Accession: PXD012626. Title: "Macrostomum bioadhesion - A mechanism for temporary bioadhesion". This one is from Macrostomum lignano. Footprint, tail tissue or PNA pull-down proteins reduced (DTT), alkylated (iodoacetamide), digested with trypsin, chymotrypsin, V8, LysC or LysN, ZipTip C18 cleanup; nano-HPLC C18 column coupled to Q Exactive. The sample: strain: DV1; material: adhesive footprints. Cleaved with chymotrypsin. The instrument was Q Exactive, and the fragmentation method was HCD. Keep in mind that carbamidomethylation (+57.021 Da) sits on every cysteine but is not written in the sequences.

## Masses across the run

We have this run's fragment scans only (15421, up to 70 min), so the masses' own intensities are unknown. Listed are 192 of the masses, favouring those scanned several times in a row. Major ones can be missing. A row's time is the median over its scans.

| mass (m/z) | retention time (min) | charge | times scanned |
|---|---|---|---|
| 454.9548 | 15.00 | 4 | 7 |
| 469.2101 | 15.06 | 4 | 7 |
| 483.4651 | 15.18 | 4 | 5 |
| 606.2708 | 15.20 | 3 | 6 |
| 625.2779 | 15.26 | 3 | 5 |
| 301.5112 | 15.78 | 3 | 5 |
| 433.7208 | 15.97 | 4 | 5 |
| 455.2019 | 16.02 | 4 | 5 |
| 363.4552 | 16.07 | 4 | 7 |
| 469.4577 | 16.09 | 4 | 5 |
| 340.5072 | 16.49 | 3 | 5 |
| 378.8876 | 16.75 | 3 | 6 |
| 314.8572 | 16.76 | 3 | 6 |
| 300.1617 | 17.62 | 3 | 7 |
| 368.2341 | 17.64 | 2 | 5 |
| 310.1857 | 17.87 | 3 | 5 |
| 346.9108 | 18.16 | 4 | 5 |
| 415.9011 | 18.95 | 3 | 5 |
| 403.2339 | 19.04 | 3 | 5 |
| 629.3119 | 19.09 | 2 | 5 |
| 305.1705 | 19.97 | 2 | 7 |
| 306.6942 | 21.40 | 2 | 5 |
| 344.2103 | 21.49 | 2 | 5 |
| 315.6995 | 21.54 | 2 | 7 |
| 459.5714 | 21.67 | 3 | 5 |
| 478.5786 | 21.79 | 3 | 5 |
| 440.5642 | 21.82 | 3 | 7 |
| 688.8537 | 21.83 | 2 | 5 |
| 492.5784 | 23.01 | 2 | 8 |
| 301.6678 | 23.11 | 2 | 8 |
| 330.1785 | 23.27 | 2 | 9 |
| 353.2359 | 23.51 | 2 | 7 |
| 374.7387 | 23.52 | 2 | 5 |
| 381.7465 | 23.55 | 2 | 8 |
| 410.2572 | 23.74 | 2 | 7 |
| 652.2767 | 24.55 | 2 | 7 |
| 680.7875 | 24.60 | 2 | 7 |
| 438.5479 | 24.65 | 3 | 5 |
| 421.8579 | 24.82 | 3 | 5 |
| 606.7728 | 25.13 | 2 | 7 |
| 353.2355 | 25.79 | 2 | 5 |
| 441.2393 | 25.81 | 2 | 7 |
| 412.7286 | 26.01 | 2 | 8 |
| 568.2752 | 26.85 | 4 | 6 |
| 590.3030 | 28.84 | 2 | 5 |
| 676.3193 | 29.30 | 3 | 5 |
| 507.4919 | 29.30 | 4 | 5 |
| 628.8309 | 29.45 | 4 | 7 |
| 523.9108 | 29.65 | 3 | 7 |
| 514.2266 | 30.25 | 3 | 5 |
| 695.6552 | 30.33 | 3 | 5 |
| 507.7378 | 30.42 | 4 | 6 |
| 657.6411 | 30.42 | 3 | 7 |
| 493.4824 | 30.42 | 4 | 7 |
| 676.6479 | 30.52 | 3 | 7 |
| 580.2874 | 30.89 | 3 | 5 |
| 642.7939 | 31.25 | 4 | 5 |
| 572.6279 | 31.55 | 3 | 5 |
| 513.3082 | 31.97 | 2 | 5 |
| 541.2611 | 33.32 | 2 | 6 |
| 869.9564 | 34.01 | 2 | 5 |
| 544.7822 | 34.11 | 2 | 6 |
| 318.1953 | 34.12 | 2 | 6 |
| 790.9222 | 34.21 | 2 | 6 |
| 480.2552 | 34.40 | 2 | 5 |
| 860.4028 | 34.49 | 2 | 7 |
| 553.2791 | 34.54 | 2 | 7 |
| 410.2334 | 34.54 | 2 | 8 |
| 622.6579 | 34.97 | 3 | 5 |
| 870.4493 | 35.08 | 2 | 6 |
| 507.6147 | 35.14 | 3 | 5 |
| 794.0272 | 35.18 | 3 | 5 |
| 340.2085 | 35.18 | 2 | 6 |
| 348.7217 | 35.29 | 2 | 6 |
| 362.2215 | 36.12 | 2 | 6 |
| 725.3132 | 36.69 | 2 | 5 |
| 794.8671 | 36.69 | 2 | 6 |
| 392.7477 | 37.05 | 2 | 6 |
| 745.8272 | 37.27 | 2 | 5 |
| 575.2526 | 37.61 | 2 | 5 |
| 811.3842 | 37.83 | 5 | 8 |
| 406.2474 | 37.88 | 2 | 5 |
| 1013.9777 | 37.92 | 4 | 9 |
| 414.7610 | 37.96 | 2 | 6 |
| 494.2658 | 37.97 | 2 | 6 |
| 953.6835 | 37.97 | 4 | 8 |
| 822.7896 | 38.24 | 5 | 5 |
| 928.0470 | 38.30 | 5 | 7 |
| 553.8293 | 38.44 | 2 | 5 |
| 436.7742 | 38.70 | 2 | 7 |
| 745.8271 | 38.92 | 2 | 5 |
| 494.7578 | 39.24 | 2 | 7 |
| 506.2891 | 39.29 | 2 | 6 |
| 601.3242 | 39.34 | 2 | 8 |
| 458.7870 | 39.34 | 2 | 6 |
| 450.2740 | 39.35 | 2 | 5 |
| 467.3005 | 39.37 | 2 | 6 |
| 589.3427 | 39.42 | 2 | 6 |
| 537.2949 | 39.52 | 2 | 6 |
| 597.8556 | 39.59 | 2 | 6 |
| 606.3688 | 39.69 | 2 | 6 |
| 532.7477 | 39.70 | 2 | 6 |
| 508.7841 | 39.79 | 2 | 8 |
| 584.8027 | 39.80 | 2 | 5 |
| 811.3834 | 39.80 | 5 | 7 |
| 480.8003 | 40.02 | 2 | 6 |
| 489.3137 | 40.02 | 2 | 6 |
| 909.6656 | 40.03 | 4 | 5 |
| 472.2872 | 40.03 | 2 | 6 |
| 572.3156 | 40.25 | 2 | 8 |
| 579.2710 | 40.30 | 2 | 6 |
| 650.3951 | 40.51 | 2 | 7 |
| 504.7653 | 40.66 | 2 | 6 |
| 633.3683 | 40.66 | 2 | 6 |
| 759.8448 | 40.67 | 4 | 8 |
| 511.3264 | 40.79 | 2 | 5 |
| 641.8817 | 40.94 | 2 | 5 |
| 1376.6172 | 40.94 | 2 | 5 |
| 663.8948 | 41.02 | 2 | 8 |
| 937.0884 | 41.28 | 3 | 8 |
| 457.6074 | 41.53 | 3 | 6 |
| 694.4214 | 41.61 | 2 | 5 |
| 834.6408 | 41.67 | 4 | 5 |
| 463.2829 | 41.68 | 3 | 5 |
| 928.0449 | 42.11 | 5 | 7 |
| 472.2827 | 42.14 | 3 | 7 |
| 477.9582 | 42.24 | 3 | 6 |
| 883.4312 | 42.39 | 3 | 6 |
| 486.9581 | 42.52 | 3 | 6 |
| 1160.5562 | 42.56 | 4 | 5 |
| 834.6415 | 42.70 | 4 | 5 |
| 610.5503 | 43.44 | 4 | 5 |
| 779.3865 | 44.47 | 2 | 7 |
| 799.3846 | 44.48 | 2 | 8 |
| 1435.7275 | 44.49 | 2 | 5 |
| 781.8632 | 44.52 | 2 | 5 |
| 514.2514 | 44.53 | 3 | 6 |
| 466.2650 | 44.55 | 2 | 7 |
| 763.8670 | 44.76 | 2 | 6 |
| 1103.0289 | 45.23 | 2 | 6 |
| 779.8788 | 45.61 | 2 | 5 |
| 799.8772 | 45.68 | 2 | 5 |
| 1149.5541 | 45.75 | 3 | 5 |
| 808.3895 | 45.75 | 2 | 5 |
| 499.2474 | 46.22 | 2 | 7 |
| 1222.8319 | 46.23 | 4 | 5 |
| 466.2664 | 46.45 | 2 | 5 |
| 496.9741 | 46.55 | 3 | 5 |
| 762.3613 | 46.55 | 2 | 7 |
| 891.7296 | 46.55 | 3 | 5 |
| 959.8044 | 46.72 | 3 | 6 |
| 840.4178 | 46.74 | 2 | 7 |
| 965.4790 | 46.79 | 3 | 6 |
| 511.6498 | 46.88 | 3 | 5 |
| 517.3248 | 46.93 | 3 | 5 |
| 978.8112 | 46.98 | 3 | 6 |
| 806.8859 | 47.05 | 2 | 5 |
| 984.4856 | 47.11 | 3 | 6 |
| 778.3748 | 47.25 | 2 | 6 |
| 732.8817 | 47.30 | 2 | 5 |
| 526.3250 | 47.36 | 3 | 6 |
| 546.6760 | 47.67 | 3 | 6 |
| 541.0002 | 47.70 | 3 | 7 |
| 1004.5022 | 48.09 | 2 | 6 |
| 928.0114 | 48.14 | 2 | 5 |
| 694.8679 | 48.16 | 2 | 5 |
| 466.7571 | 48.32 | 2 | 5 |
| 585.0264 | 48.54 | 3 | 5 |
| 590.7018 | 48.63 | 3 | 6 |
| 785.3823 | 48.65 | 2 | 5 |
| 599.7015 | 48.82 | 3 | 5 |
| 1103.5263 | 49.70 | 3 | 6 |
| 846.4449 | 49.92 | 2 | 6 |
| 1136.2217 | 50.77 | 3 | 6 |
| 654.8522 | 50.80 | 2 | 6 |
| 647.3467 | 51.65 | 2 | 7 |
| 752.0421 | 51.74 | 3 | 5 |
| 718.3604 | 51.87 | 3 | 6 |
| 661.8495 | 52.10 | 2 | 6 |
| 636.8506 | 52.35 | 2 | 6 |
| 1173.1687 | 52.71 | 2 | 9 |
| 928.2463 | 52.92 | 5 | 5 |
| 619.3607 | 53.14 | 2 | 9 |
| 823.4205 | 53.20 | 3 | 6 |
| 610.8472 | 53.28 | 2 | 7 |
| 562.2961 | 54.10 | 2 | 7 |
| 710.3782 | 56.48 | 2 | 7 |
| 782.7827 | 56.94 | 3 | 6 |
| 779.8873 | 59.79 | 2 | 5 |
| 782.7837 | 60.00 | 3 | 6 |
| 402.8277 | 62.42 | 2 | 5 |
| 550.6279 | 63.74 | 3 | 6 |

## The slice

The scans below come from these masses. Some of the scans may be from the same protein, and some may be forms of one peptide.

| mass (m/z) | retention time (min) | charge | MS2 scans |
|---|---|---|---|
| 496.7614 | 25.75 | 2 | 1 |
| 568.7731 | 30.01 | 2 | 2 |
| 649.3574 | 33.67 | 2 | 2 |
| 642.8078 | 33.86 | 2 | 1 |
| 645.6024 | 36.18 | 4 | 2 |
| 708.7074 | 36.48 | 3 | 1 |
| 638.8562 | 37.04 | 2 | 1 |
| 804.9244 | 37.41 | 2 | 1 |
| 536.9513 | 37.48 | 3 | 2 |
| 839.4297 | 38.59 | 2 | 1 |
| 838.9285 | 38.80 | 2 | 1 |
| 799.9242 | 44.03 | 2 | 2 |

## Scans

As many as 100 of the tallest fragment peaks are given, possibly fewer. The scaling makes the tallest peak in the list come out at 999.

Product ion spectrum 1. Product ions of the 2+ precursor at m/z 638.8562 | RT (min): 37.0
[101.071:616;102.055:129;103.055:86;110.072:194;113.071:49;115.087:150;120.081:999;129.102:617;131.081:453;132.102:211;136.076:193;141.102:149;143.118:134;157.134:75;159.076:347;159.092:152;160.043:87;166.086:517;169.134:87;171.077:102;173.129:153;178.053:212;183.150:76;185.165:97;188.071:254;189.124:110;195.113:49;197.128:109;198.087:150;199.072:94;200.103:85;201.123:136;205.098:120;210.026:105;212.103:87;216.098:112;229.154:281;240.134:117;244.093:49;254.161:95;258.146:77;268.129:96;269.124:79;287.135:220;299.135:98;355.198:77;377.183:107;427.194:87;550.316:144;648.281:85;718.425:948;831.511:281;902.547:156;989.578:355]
Match: SAQSAIPRYIGL with an M+1 precursor 0.99
Assignments:
132.10 → y1
189.12 → y2
718.43 → y6
831.51 → y7
902.55 → y8
989.58 → y9
159.08 → b2
287.14 → b3
550.32 → y10-H2O²⁺
269.12 → b3-H2O
427.19 → b5-H2O
131.08 → a2
101.07 → immonium Q
136.08 → immonium Y

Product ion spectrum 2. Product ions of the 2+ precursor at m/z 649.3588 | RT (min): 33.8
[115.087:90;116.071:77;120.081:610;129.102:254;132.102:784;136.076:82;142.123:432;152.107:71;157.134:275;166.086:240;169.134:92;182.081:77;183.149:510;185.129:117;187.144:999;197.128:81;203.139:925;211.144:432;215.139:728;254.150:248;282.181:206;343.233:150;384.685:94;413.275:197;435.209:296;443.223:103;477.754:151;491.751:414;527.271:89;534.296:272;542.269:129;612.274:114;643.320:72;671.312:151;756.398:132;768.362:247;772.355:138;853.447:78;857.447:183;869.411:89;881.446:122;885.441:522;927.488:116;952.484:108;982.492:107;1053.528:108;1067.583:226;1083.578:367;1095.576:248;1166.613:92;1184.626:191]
Match: ITGVNRDEPLAL 0.99
Assignments:
132.10 → y1
203.14 → y2
413.28 → y4
927.49 → y8
1083.58 → y10
1184.63 → y11
215.14 → b2
756.40 → b7
885.44 → b8
443.22 → b8²⁺
982.49 → b9
491.75 → b9²⁺
1095.58 → b10
1166.61 → b11
185.13 → y2-H2O
197.13 → b2-H2O
254.15 → b3-H2O
187.14 → a2
857.45 → a8
1067.58 → a10
183.15 → internal PL-CO
211.14 → internal PL
282.18 → internal PLA

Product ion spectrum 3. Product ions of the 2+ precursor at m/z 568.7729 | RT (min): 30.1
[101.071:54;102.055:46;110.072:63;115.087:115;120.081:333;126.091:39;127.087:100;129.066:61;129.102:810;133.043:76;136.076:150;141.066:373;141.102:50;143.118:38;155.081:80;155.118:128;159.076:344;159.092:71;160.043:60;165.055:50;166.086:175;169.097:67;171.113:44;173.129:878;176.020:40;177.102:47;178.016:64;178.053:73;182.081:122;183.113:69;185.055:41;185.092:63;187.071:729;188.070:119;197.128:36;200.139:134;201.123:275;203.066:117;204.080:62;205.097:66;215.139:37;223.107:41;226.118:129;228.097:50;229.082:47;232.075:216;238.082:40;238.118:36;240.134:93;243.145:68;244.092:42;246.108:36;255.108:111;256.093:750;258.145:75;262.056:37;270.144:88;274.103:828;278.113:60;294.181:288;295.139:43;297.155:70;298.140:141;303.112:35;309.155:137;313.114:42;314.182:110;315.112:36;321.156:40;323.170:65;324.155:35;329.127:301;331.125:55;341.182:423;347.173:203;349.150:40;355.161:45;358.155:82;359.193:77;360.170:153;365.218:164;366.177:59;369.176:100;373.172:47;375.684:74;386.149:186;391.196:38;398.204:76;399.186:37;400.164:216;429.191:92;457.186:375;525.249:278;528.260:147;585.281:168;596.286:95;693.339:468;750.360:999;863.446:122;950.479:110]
Match: ADSLGPACAKF 0.99
Assignments:
166.09 → y1
294.18 → y2
365.22 → y3
525.25 → y4
596.29 → y5
693.34 → y6
347.17 → y6²⁺
750.36 → y7
375.68 → y7²⁺
863.45 → y8
950.48 → y9
187.07 → b2
274.10 → b3
256.09 → b3-H2O
369.18 → b4-H2O
159.08 → a2
246.11 → a3
226.12 → internal GPA
240.13 → internal SLG-H2O
258.15 → internal SLG
303.11 → internal ACA
329.13 → internal PAC
360.17 → internal CAK
373.17 → internal DSLG
386.15 → internal GPAC
400.16 → internal PACA
528.26 → internal PACAK
120.08 → immonium F
133.04 → immonium C(cam)

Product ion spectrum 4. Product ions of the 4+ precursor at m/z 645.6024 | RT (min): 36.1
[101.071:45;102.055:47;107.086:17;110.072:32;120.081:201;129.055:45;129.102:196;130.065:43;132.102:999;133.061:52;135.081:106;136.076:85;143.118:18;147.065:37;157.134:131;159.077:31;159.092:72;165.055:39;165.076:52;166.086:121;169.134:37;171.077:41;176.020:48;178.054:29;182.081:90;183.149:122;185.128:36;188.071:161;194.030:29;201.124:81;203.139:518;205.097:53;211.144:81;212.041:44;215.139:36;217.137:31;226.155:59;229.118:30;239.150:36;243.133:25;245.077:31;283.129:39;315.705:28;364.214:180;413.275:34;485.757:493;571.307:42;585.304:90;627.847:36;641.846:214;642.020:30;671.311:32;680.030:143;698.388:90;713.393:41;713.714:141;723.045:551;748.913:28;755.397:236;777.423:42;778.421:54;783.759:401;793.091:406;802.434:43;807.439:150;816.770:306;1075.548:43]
Against scan 2, the neutral mass is about 1281.68 Da heavier. Recurring here: that scan's y1, y2 and y4.
Match: VRSLRDQDQALITGVNRDEPLAL 0.98
Assignments:
132.10 → y1
203.14 → y2
413.28 → y4
364.21 → b6²⁺
485.76 → b8²⁺
585.30 → b10²⁺
641.85 → b11²⁺
698.39 → b12²⁺
748.91 → b13²⁺
777.42 → b14²⁺
680.03 → b18³⁺
723.05 → b19³⁺
755.40 → b20³⁺
793.09 → b21³⁺
816.77 → b22³⁺
185.13 → y2-H2O
239.15 → b2-NH3
120.08 → b2-NH3²⁺
1075.55 → b19-NH3²⁺
159.08 → internal TG
183.15 → internal PL-CO
201.12 → internal SL
211.14 → internal PL
215.14 → internal IT
245.08 → internal DE
101.07 → immonium Q
102.06 → immonium E

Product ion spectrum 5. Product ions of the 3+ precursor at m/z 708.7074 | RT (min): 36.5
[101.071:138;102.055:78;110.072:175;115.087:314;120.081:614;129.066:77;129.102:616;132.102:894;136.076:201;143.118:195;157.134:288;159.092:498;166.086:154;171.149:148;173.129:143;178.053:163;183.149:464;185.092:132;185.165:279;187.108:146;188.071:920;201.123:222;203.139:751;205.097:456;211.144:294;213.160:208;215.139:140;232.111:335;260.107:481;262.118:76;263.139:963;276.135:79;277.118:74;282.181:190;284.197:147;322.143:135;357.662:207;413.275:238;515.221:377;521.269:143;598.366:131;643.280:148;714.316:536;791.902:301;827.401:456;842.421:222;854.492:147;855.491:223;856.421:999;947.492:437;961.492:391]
Against scan 4, the neutral mass is about 455.28 Da lighter. Recurring here: that scan's y1, y2 and y4. Shifted by that mass, divided by the ion's charge: scan 4's b10²⁺ to 357.66 (b6²⁺ here), b13²⁺ to 521.27 (b9²⁺ here).
Match: RDQDQALITGVNRDEPLAL 0.99
Assignments:
132.10 → y1
203.14 → y2
413.28 → y4
515.22 → b4
643.28 → b5
322.14 → b5²⁺
714.32 → b6
357.66 → b6²⁺
827.40 → b7
521.27 → b9²⁺
791.90 → b14²⁺
856.42 → b15²⁺
961.49 → b17²⁺
282.18 → internal PLA
101.07 → immonium Q
102.06 → immonium E

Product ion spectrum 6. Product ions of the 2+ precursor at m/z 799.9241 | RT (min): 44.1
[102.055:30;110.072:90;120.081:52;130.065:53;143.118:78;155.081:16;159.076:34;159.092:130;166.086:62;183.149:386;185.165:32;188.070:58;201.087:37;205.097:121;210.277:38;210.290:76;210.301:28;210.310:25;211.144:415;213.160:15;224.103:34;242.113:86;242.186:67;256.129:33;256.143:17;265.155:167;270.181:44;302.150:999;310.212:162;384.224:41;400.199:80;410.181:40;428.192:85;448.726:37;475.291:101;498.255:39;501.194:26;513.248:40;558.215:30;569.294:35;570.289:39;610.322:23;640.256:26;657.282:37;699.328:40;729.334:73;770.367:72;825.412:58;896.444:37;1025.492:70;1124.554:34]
Match: SPALEAGAQAEVPIVF 0.99
Assignments:
166.09 → y1
265.16 → y2
475.29 → y4
256.13 → b3
498.26 → b5
569.29 → b6
825.41 → b9
896.44 → b10
1025.49 → b11
1124.55 → b12
102.06 → immonium E
120.08 → immonium F

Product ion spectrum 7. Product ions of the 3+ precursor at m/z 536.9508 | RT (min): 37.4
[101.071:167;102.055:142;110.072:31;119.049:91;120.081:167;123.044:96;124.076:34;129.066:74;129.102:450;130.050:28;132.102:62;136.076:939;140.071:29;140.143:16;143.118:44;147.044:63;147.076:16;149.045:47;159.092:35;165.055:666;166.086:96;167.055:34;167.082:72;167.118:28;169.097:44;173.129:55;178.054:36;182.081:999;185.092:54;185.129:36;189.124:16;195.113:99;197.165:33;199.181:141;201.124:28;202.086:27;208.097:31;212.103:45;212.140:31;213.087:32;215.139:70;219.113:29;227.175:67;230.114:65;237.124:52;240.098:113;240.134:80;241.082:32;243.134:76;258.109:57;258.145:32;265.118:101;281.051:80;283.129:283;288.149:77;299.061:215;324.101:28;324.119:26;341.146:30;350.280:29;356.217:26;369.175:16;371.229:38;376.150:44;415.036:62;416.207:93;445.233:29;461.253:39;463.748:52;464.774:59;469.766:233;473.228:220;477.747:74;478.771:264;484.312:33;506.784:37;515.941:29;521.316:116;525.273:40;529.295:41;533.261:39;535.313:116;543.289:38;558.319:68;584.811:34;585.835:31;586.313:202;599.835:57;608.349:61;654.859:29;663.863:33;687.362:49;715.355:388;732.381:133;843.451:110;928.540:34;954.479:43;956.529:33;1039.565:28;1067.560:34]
Match: RMQGLEKLIEQTY 0.99
Assignments:
182.08 → y1
283.13 → y2
288.15 → b2
416.21 → b3
473.23 → b4
586.31 → b5
715.36 → b6
843.45 → b7
956.53 → b8
478.77 → b8²⁺
535.31 → b9²⁺
599.84 → b10²⁺
663.86 → b11²⁺
265.12 → y2-H2O
469.77 → b8-H2O²⁺
654.86 → b11-H2O²⁺
445.23 → a4
558.32 → a5
687.36 → a6
928.54 → a8
199.18 → internal LI-CO
212.10 → internal QT-H2O
215.14 → internal LE-CO
227.18 → internal LI
230.11 → internal QT
240.10 → internal EQ-H2O
240.13 → internal EK-H2O
243.13 → internal LE
258.11 → internal EQ
258.15 → internal EK
356.22 → internal LIE
371.23 → internal LEK
484.31 → internal LEKL
101.07 → immonium Q
102.06 → immonium E
136.08 → immonium Y

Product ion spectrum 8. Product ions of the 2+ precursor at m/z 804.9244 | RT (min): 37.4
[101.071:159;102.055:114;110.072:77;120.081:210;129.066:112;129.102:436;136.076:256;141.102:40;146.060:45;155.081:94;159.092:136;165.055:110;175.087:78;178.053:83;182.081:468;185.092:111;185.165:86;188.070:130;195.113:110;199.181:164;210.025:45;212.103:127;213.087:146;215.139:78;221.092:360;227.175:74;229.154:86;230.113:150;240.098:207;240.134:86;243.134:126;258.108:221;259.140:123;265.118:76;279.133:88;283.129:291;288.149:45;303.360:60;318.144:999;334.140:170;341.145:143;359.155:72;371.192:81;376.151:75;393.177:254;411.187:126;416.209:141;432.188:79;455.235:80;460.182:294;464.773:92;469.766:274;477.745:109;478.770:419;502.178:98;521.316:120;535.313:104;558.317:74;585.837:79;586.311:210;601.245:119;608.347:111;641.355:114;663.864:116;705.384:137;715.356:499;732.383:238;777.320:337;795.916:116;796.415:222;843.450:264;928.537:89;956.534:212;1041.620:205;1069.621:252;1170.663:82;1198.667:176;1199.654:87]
Same neutral mass as scan 7, at another charge and at about the same time. Recurring here: that scan's b6, b7, b8, b8²⁺, b9²⁺, b11²⁺, y1 and y2.
Match: RMQGLEKLIEQTY 0.99
Assignments:
182.08 → y1
283.13 → y2
411.19 → y3
288.15 → b2
416.21 → b3
586.31 → b5
715.36 → b6
843.45 → b7
956.53 → b8
478.77 → b8²⁺
1069.62 → b9
535.31 → b9²⁺
1198.67 → b10
663.86 → b11²⁺
265.12 → y2-H2O
393.18 → y3-H2O
469.77 → b8-H2O²⁺
705.38 → b12-H2O²⁺
558.32 → a5
928.54 → a8
1041.62 → a9
1170.66 → a10
795.92 → precursor-H2O²⁺
796.42 → precursor-NH3²⁺
341.15 → internal EQT-H2O
359.16 → internal EQT
371.19 → internal IEQ
101.07 → immonium Q
102.06 → immonium E
136.08 → immonium Y

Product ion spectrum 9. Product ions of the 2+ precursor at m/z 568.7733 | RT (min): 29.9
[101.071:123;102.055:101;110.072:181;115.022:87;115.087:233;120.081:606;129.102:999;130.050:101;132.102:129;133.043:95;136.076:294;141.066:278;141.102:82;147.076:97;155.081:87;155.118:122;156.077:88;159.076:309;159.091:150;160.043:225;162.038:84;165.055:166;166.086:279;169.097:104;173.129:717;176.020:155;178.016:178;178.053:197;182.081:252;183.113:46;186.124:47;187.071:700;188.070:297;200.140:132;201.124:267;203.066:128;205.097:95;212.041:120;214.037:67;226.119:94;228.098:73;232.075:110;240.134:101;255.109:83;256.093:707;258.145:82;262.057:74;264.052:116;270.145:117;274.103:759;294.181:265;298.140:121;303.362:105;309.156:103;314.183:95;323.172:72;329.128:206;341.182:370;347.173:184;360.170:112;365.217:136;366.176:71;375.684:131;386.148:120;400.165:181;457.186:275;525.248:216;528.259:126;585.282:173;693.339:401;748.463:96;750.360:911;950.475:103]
Same precursor as scan 3 and at about the same time. Recurring here: scan 3's y2, y3, y4, y6, y6²⁺, y7, y7²⁺ and y9.
Match: ADSLGPACAKF 0.99
Assignments:
166.09 → y1
294.18 → y2
365.22 → y3
525.25 → y4
693.34 → y6
347.17 → y6²⁺
750.36 → y7
375.68 → y7²⁺
950.48 → y9
187.07 → b2
274.10 → b3
256.09 → b3-H2O
159.08 → a2
226.12 → internal GPA
240.13 → internal SLG-H2O
258.15 → internal SLG
329.13 → internal PAC
360.17 → internal CAK
386.15 → internal GPAC
400.17 → internal PACA
528.26 → internal PACAK
120.08 → immonium F
133.04 → immonium C(cam)

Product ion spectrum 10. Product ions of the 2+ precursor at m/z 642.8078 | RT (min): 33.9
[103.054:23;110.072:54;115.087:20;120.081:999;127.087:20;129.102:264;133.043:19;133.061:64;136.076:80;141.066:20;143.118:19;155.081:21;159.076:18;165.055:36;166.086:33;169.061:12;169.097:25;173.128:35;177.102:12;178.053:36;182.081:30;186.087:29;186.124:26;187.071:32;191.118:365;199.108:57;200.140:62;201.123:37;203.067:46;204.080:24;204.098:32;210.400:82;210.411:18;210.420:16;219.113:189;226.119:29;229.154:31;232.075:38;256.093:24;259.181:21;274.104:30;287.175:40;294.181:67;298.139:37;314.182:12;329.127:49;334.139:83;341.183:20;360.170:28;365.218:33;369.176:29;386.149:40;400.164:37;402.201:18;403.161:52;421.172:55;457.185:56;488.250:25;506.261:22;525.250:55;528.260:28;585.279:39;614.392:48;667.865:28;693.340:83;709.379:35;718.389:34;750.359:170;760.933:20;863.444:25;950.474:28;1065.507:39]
Match: FADSLGPACAKF with an M+1 precursor 0.99
Assignments:
166.09 → y1
294.18 → y2
365.22 → y3
525.25 → y4
693.34 → y6
750.36 → y7
863.44 → y8
950.47 → y9
1065.51 → y10
219.11 → b2
334.14 → b3
421.17 → b4
403.16 → b4-H2O
191.12 → a2
127.09 → internal GP-CO
155.08 → internal GP
159.08 → internal AD-CO
169.10 → internal PA
173.13 → internal SL-CO
187.07 → internal AD
200.14 → internal AK
201.12 → internal SL
203.07 → internal DS
204.08 → internal AC-CO
226.12 → internal GPA
232.08 → internal AC
256.09 → internal ADS-H2O
274.10 → internal ADS
329.13 → internal PAC
360.17 → internal CAK
386.15 → internal GPAC
400.16 → internal PACA
528.26 → internal PACAK
120.08 → immonium F
133.04 → immonium C(cam)

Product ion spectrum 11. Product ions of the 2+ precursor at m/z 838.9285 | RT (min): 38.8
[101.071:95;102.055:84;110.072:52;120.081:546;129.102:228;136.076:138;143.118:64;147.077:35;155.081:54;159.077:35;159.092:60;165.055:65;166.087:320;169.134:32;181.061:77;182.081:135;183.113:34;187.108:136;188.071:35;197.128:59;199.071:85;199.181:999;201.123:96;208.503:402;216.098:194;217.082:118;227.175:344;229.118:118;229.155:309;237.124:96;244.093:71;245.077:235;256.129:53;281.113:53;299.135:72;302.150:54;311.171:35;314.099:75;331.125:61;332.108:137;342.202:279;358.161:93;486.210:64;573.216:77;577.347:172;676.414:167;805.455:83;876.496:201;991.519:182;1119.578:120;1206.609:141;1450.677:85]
Match: LLDESQDAEVRIAAF 0.99
Assignments:
166.09 → y1
237.12 → y2
577.35 → y5
676.41 → y6
805.46 → y7
876.50 → y8
991.52 → y9
1119.58 → y10
1206.61 → y11
1450.68 → y13
227.18 → b2
342.20 → b3
199.18 → a2
199.07 → internal ES-H2O
201.12 → internal LD-CO
216.10 → internal SQ
217.08 → internal ES
229.12 → internal LD
244.09 → internal QD
245.08 → internal DE
314.10 → internal DES-H2O
331.13 → internal SQD
332.11 → internal DES
358.16 → internal LDE
101.07 → immonium Q
102.06 → immonium E
120.08 → immonium F

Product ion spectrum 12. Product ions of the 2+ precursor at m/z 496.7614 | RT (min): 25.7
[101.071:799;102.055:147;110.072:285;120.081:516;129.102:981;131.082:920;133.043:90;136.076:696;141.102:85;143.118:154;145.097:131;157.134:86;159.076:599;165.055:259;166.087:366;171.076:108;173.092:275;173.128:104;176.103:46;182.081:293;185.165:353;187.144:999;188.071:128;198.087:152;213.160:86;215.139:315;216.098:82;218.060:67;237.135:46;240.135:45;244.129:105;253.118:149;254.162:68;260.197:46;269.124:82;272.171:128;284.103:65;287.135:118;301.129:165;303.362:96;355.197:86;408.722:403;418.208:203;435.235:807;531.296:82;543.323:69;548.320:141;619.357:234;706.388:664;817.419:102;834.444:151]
Match: SAQSAIPRY 0.99
Assignments:
182.08 → y1
435.24 → y3
548.32 → y4
619.36 → y5
706.39 → y6
834.44 → y7
159.08 → b2
287.14 → b3
418.21 → y3-NH3
531.30 → y4-NH3
817.42 → y7-NH3
408.72 → y7-H2O²⁺
269.12 → b3-H2O
131.08 → a2
198.09 → internal QS-H2O
216.10 → internal QS
254.16 → internal PR
101.07 → immonium Q
136.08 → immonium Y

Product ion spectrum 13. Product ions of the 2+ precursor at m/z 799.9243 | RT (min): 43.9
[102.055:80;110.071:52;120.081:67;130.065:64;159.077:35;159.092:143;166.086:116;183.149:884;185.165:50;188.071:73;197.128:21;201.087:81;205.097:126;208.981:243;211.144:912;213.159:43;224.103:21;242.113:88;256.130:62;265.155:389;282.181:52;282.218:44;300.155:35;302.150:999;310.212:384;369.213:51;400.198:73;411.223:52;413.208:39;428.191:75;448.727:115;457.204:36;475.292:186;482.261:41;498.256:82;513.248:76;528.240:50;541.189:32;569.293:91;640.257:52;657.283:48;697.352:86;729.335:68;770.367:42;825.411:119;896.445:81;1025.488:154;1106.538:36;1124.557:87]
The same precursor as scan 6 and at about the same time. The peaks in common include scan 6's b6, b9, b10, b11, b12, y1, y2 and y4.
Match: SPALEAGAQAEVPIVF 0.99
Assignments:
166.09 → y1
265.16 → y2
475.29 → y4
256.13 → b3
369.21 → b4
498.26 → b5
569.29 → b6
697.35 → b8
825.41 → b9
896.45 → b10
1025.49 → b11
1124.56 → b12
1106.54 → b12-H2O
282.18 → internal PAL
300.16 → internal AEV
310.21 → internal VPI
411.22 → internal PALE
482.26 → internal PALEA
102.06 → immonium E
120.08 → immonium F

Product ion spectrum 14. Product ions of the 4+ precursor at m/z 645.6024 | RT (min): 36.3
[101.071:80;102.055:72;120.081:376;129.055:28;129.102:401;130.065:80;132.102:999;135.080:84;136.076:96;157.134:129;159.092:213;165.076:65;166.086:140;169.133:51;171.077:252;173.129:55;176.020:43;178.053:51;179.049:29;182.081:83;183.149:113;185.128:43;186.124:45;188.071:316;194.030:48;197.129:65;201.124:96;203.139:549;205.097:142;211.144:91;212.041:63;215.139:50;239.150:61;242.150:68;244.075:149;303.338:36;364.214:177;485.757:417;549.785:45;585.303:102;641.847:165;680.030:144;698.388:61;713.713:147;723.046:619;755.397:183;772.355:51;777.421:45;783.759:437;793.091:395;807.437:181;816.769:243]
Same precursor as scan 4 and at about the same time. Shared peaks include that scan's b14²⁺, b18³⁺, b19³⁺, b20³⁺, b21³⁺, b22³⁺, y1 and y2.
Match: VRSLRDQDQALITGVNRDEPLAL 0.98
Assignments:
132.10 → y1
203.14 → y2
364.21 → b6²⁺
485.76 → b8²⁺
549.79 → b9²⁺
585.30 → b10²⁺
641.85 → b11²⁺
698.39 → b12²⁺
777.42 → b14²⁺
680.03 → b18³⁺
723.05 → b19³⁺
755.40 → b20³⁺
793.09 → b21³⁺
816.77 → b22³⁺
185.13 → y2-H2O
239.15 → b2-NH3
120.08 → b2-NH3²⁺
173.13 → internal SL-CO
183.15 → internal PL-CO
197.13 → internal IT-H2O
201.12 → internal SL
211.14 → internal PL
215.14 → internal IT
101.07 → immonium Q
102.06 → immonium E

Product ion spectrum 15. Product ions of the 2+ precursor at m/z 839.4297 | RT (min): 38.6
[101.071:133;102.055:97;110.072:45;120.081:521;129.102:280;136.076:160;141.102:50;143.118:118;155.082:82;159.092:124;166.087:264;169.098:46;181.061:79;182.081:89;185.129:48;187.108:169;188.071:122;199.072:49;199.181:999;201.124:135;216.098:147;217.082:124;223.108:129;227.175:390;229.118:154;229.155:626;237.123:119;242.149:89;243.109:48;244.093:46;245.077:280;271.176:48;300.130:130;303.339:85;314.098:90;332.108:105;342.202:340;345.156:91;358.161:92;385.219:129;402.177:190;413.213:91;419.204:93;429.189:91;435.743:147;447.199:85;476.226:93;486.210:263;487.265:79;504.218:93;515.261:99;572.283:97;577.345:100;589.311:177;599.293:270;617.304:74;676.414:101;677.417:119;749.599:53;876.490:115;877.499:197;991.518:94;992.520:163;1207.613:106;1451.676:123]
Match: LLDESQDAEVRIAAF with an M+1 precursor 0.98
Assignments:
166.09 → y1
237.12 → y2
577.35 → y5
676.41 → y6
876.49 → y8
991.52 → y9
227.18 → b2
342.20 → b3
199.18 → a2
314.10 → internal DES-H2O
332.11 → internal DES
358.16 → internal LDE
385.22 → internal EVR
101.07 → immonium Q
102.06 → immonium E
120.08 → immonium F
677.42 → y6 13C
877.50 → y8 13C
992.52 → y9 13C

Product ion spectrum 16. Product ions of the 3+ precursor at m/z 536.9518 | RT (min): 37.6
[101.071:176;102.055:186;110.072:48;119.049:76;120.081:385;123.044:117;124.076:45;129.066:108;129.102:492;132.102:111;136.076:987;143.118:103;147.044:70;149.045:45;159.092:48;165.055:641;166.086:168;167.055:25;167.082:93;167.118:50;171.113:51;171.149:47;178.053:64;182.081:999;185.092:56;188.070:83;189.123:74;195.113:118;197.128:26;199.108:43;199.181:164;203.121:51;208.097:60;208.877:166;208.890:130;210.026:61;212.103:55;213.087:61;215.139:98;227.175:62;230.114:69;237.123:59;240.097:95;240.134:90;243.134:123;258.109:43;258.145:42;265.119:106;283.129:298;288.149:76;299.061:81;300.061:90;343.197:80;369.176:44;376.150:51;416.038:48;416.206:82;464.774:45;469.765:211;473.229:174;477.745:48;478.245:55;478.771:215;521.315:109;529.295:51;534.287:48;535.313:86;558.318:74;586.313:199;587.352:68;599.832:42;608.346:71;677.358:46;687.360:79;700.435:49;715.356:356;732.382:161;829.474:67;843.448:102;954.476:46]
The same neutral mass as scan 8, in a different charge state and at about the same time. The peaks in common include scan 8's b3, b5, b6, b7, b8²⁺, b9²⁺, y1 and y2.
Match: RMQGLEKLIEQTY 0.99
Assignments:
182.08 → y1
283.13 → y2
288.15 → b2
416.21 → b3
473.23 → b4
586.31 → b5
715.36 → b6
843.45 → b7
478.77 → b8²⁺
535.31 → b9²⁺
599.83 → b10²⁺
265.12 → y2-H2O
469.77 → b8-H2O²⁺
558.32 → a5
687.36 → a6
101.07 → immonium Q
102.06 → immonium E
136.08 → immonium Y

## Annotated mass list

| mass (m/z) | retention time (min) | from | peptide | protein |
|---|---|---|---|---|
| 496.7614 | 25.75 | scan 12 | SAQSAIPRY | VWFD domain-containing protein (A0A1I8GGF5) |
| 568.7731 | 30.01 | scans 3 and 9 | ADSLGPACAKF | VWFD domain-containing protein (A0A1I8GGF5) |
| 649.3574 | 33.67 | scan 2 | ITGVNRDEPLAL | VWFD domain-containing protein (A0A1I8GGF5) |
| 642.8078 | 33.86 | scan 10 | FADSLGPACAKF with an M+1 precursor | VWFD domain-containing protein (A0A1I8GGF5) |
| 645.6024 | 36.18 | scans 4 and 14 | VRSLRDQDQALITGVNRDEPLAL | VWFD domain-containing protein (A0A1I8GGF5) |
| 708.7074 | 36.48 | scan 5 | RDQDQALITGVNRDEPLAL | VWFD domain-containing protein (A0A1I8GGF5) |
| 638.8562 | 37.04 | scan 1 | SAQSAIPRYIGL with an M+1 precursor | VWFD domain-containing protein (A0A1I8GGF5) |
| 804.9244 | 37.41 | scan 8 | RMQGLEKLIEQTY | VWFD domain-containing protein (A0A1I8GGF5) |
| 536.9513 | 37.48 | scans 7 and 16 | RMQGLEKLIEQTY | VWFD domain-containing protein (A0A1I8GGF5) |
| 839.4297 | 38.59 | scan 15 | LLDESQDAEVRIAAF with an M+1 precursor | VWFD domain-containing protein (A0A1I8GGF5) |
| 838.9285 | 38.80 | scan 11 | LLDESQDAEVRIAAF | VWFD domain-containing protein (A0A1I8GGF5) |
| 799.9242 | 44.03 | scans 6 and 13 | SPALEAGAQAEVPIVF | VWFD domain-containing protein (A0A1I8GGF5) |

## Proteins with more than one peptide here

- Scans 1, 2, 3, 4, 5, 6, 7, 8, 9, 10, 11, 12, 13, 14, 15 and 16: 10 peptides of VWFD domain-containing protein (A0A1I8GGF5). These scans cover residues 459-481, 508-519, 586-600, 681-708 and 729-741 of its 3924 residues.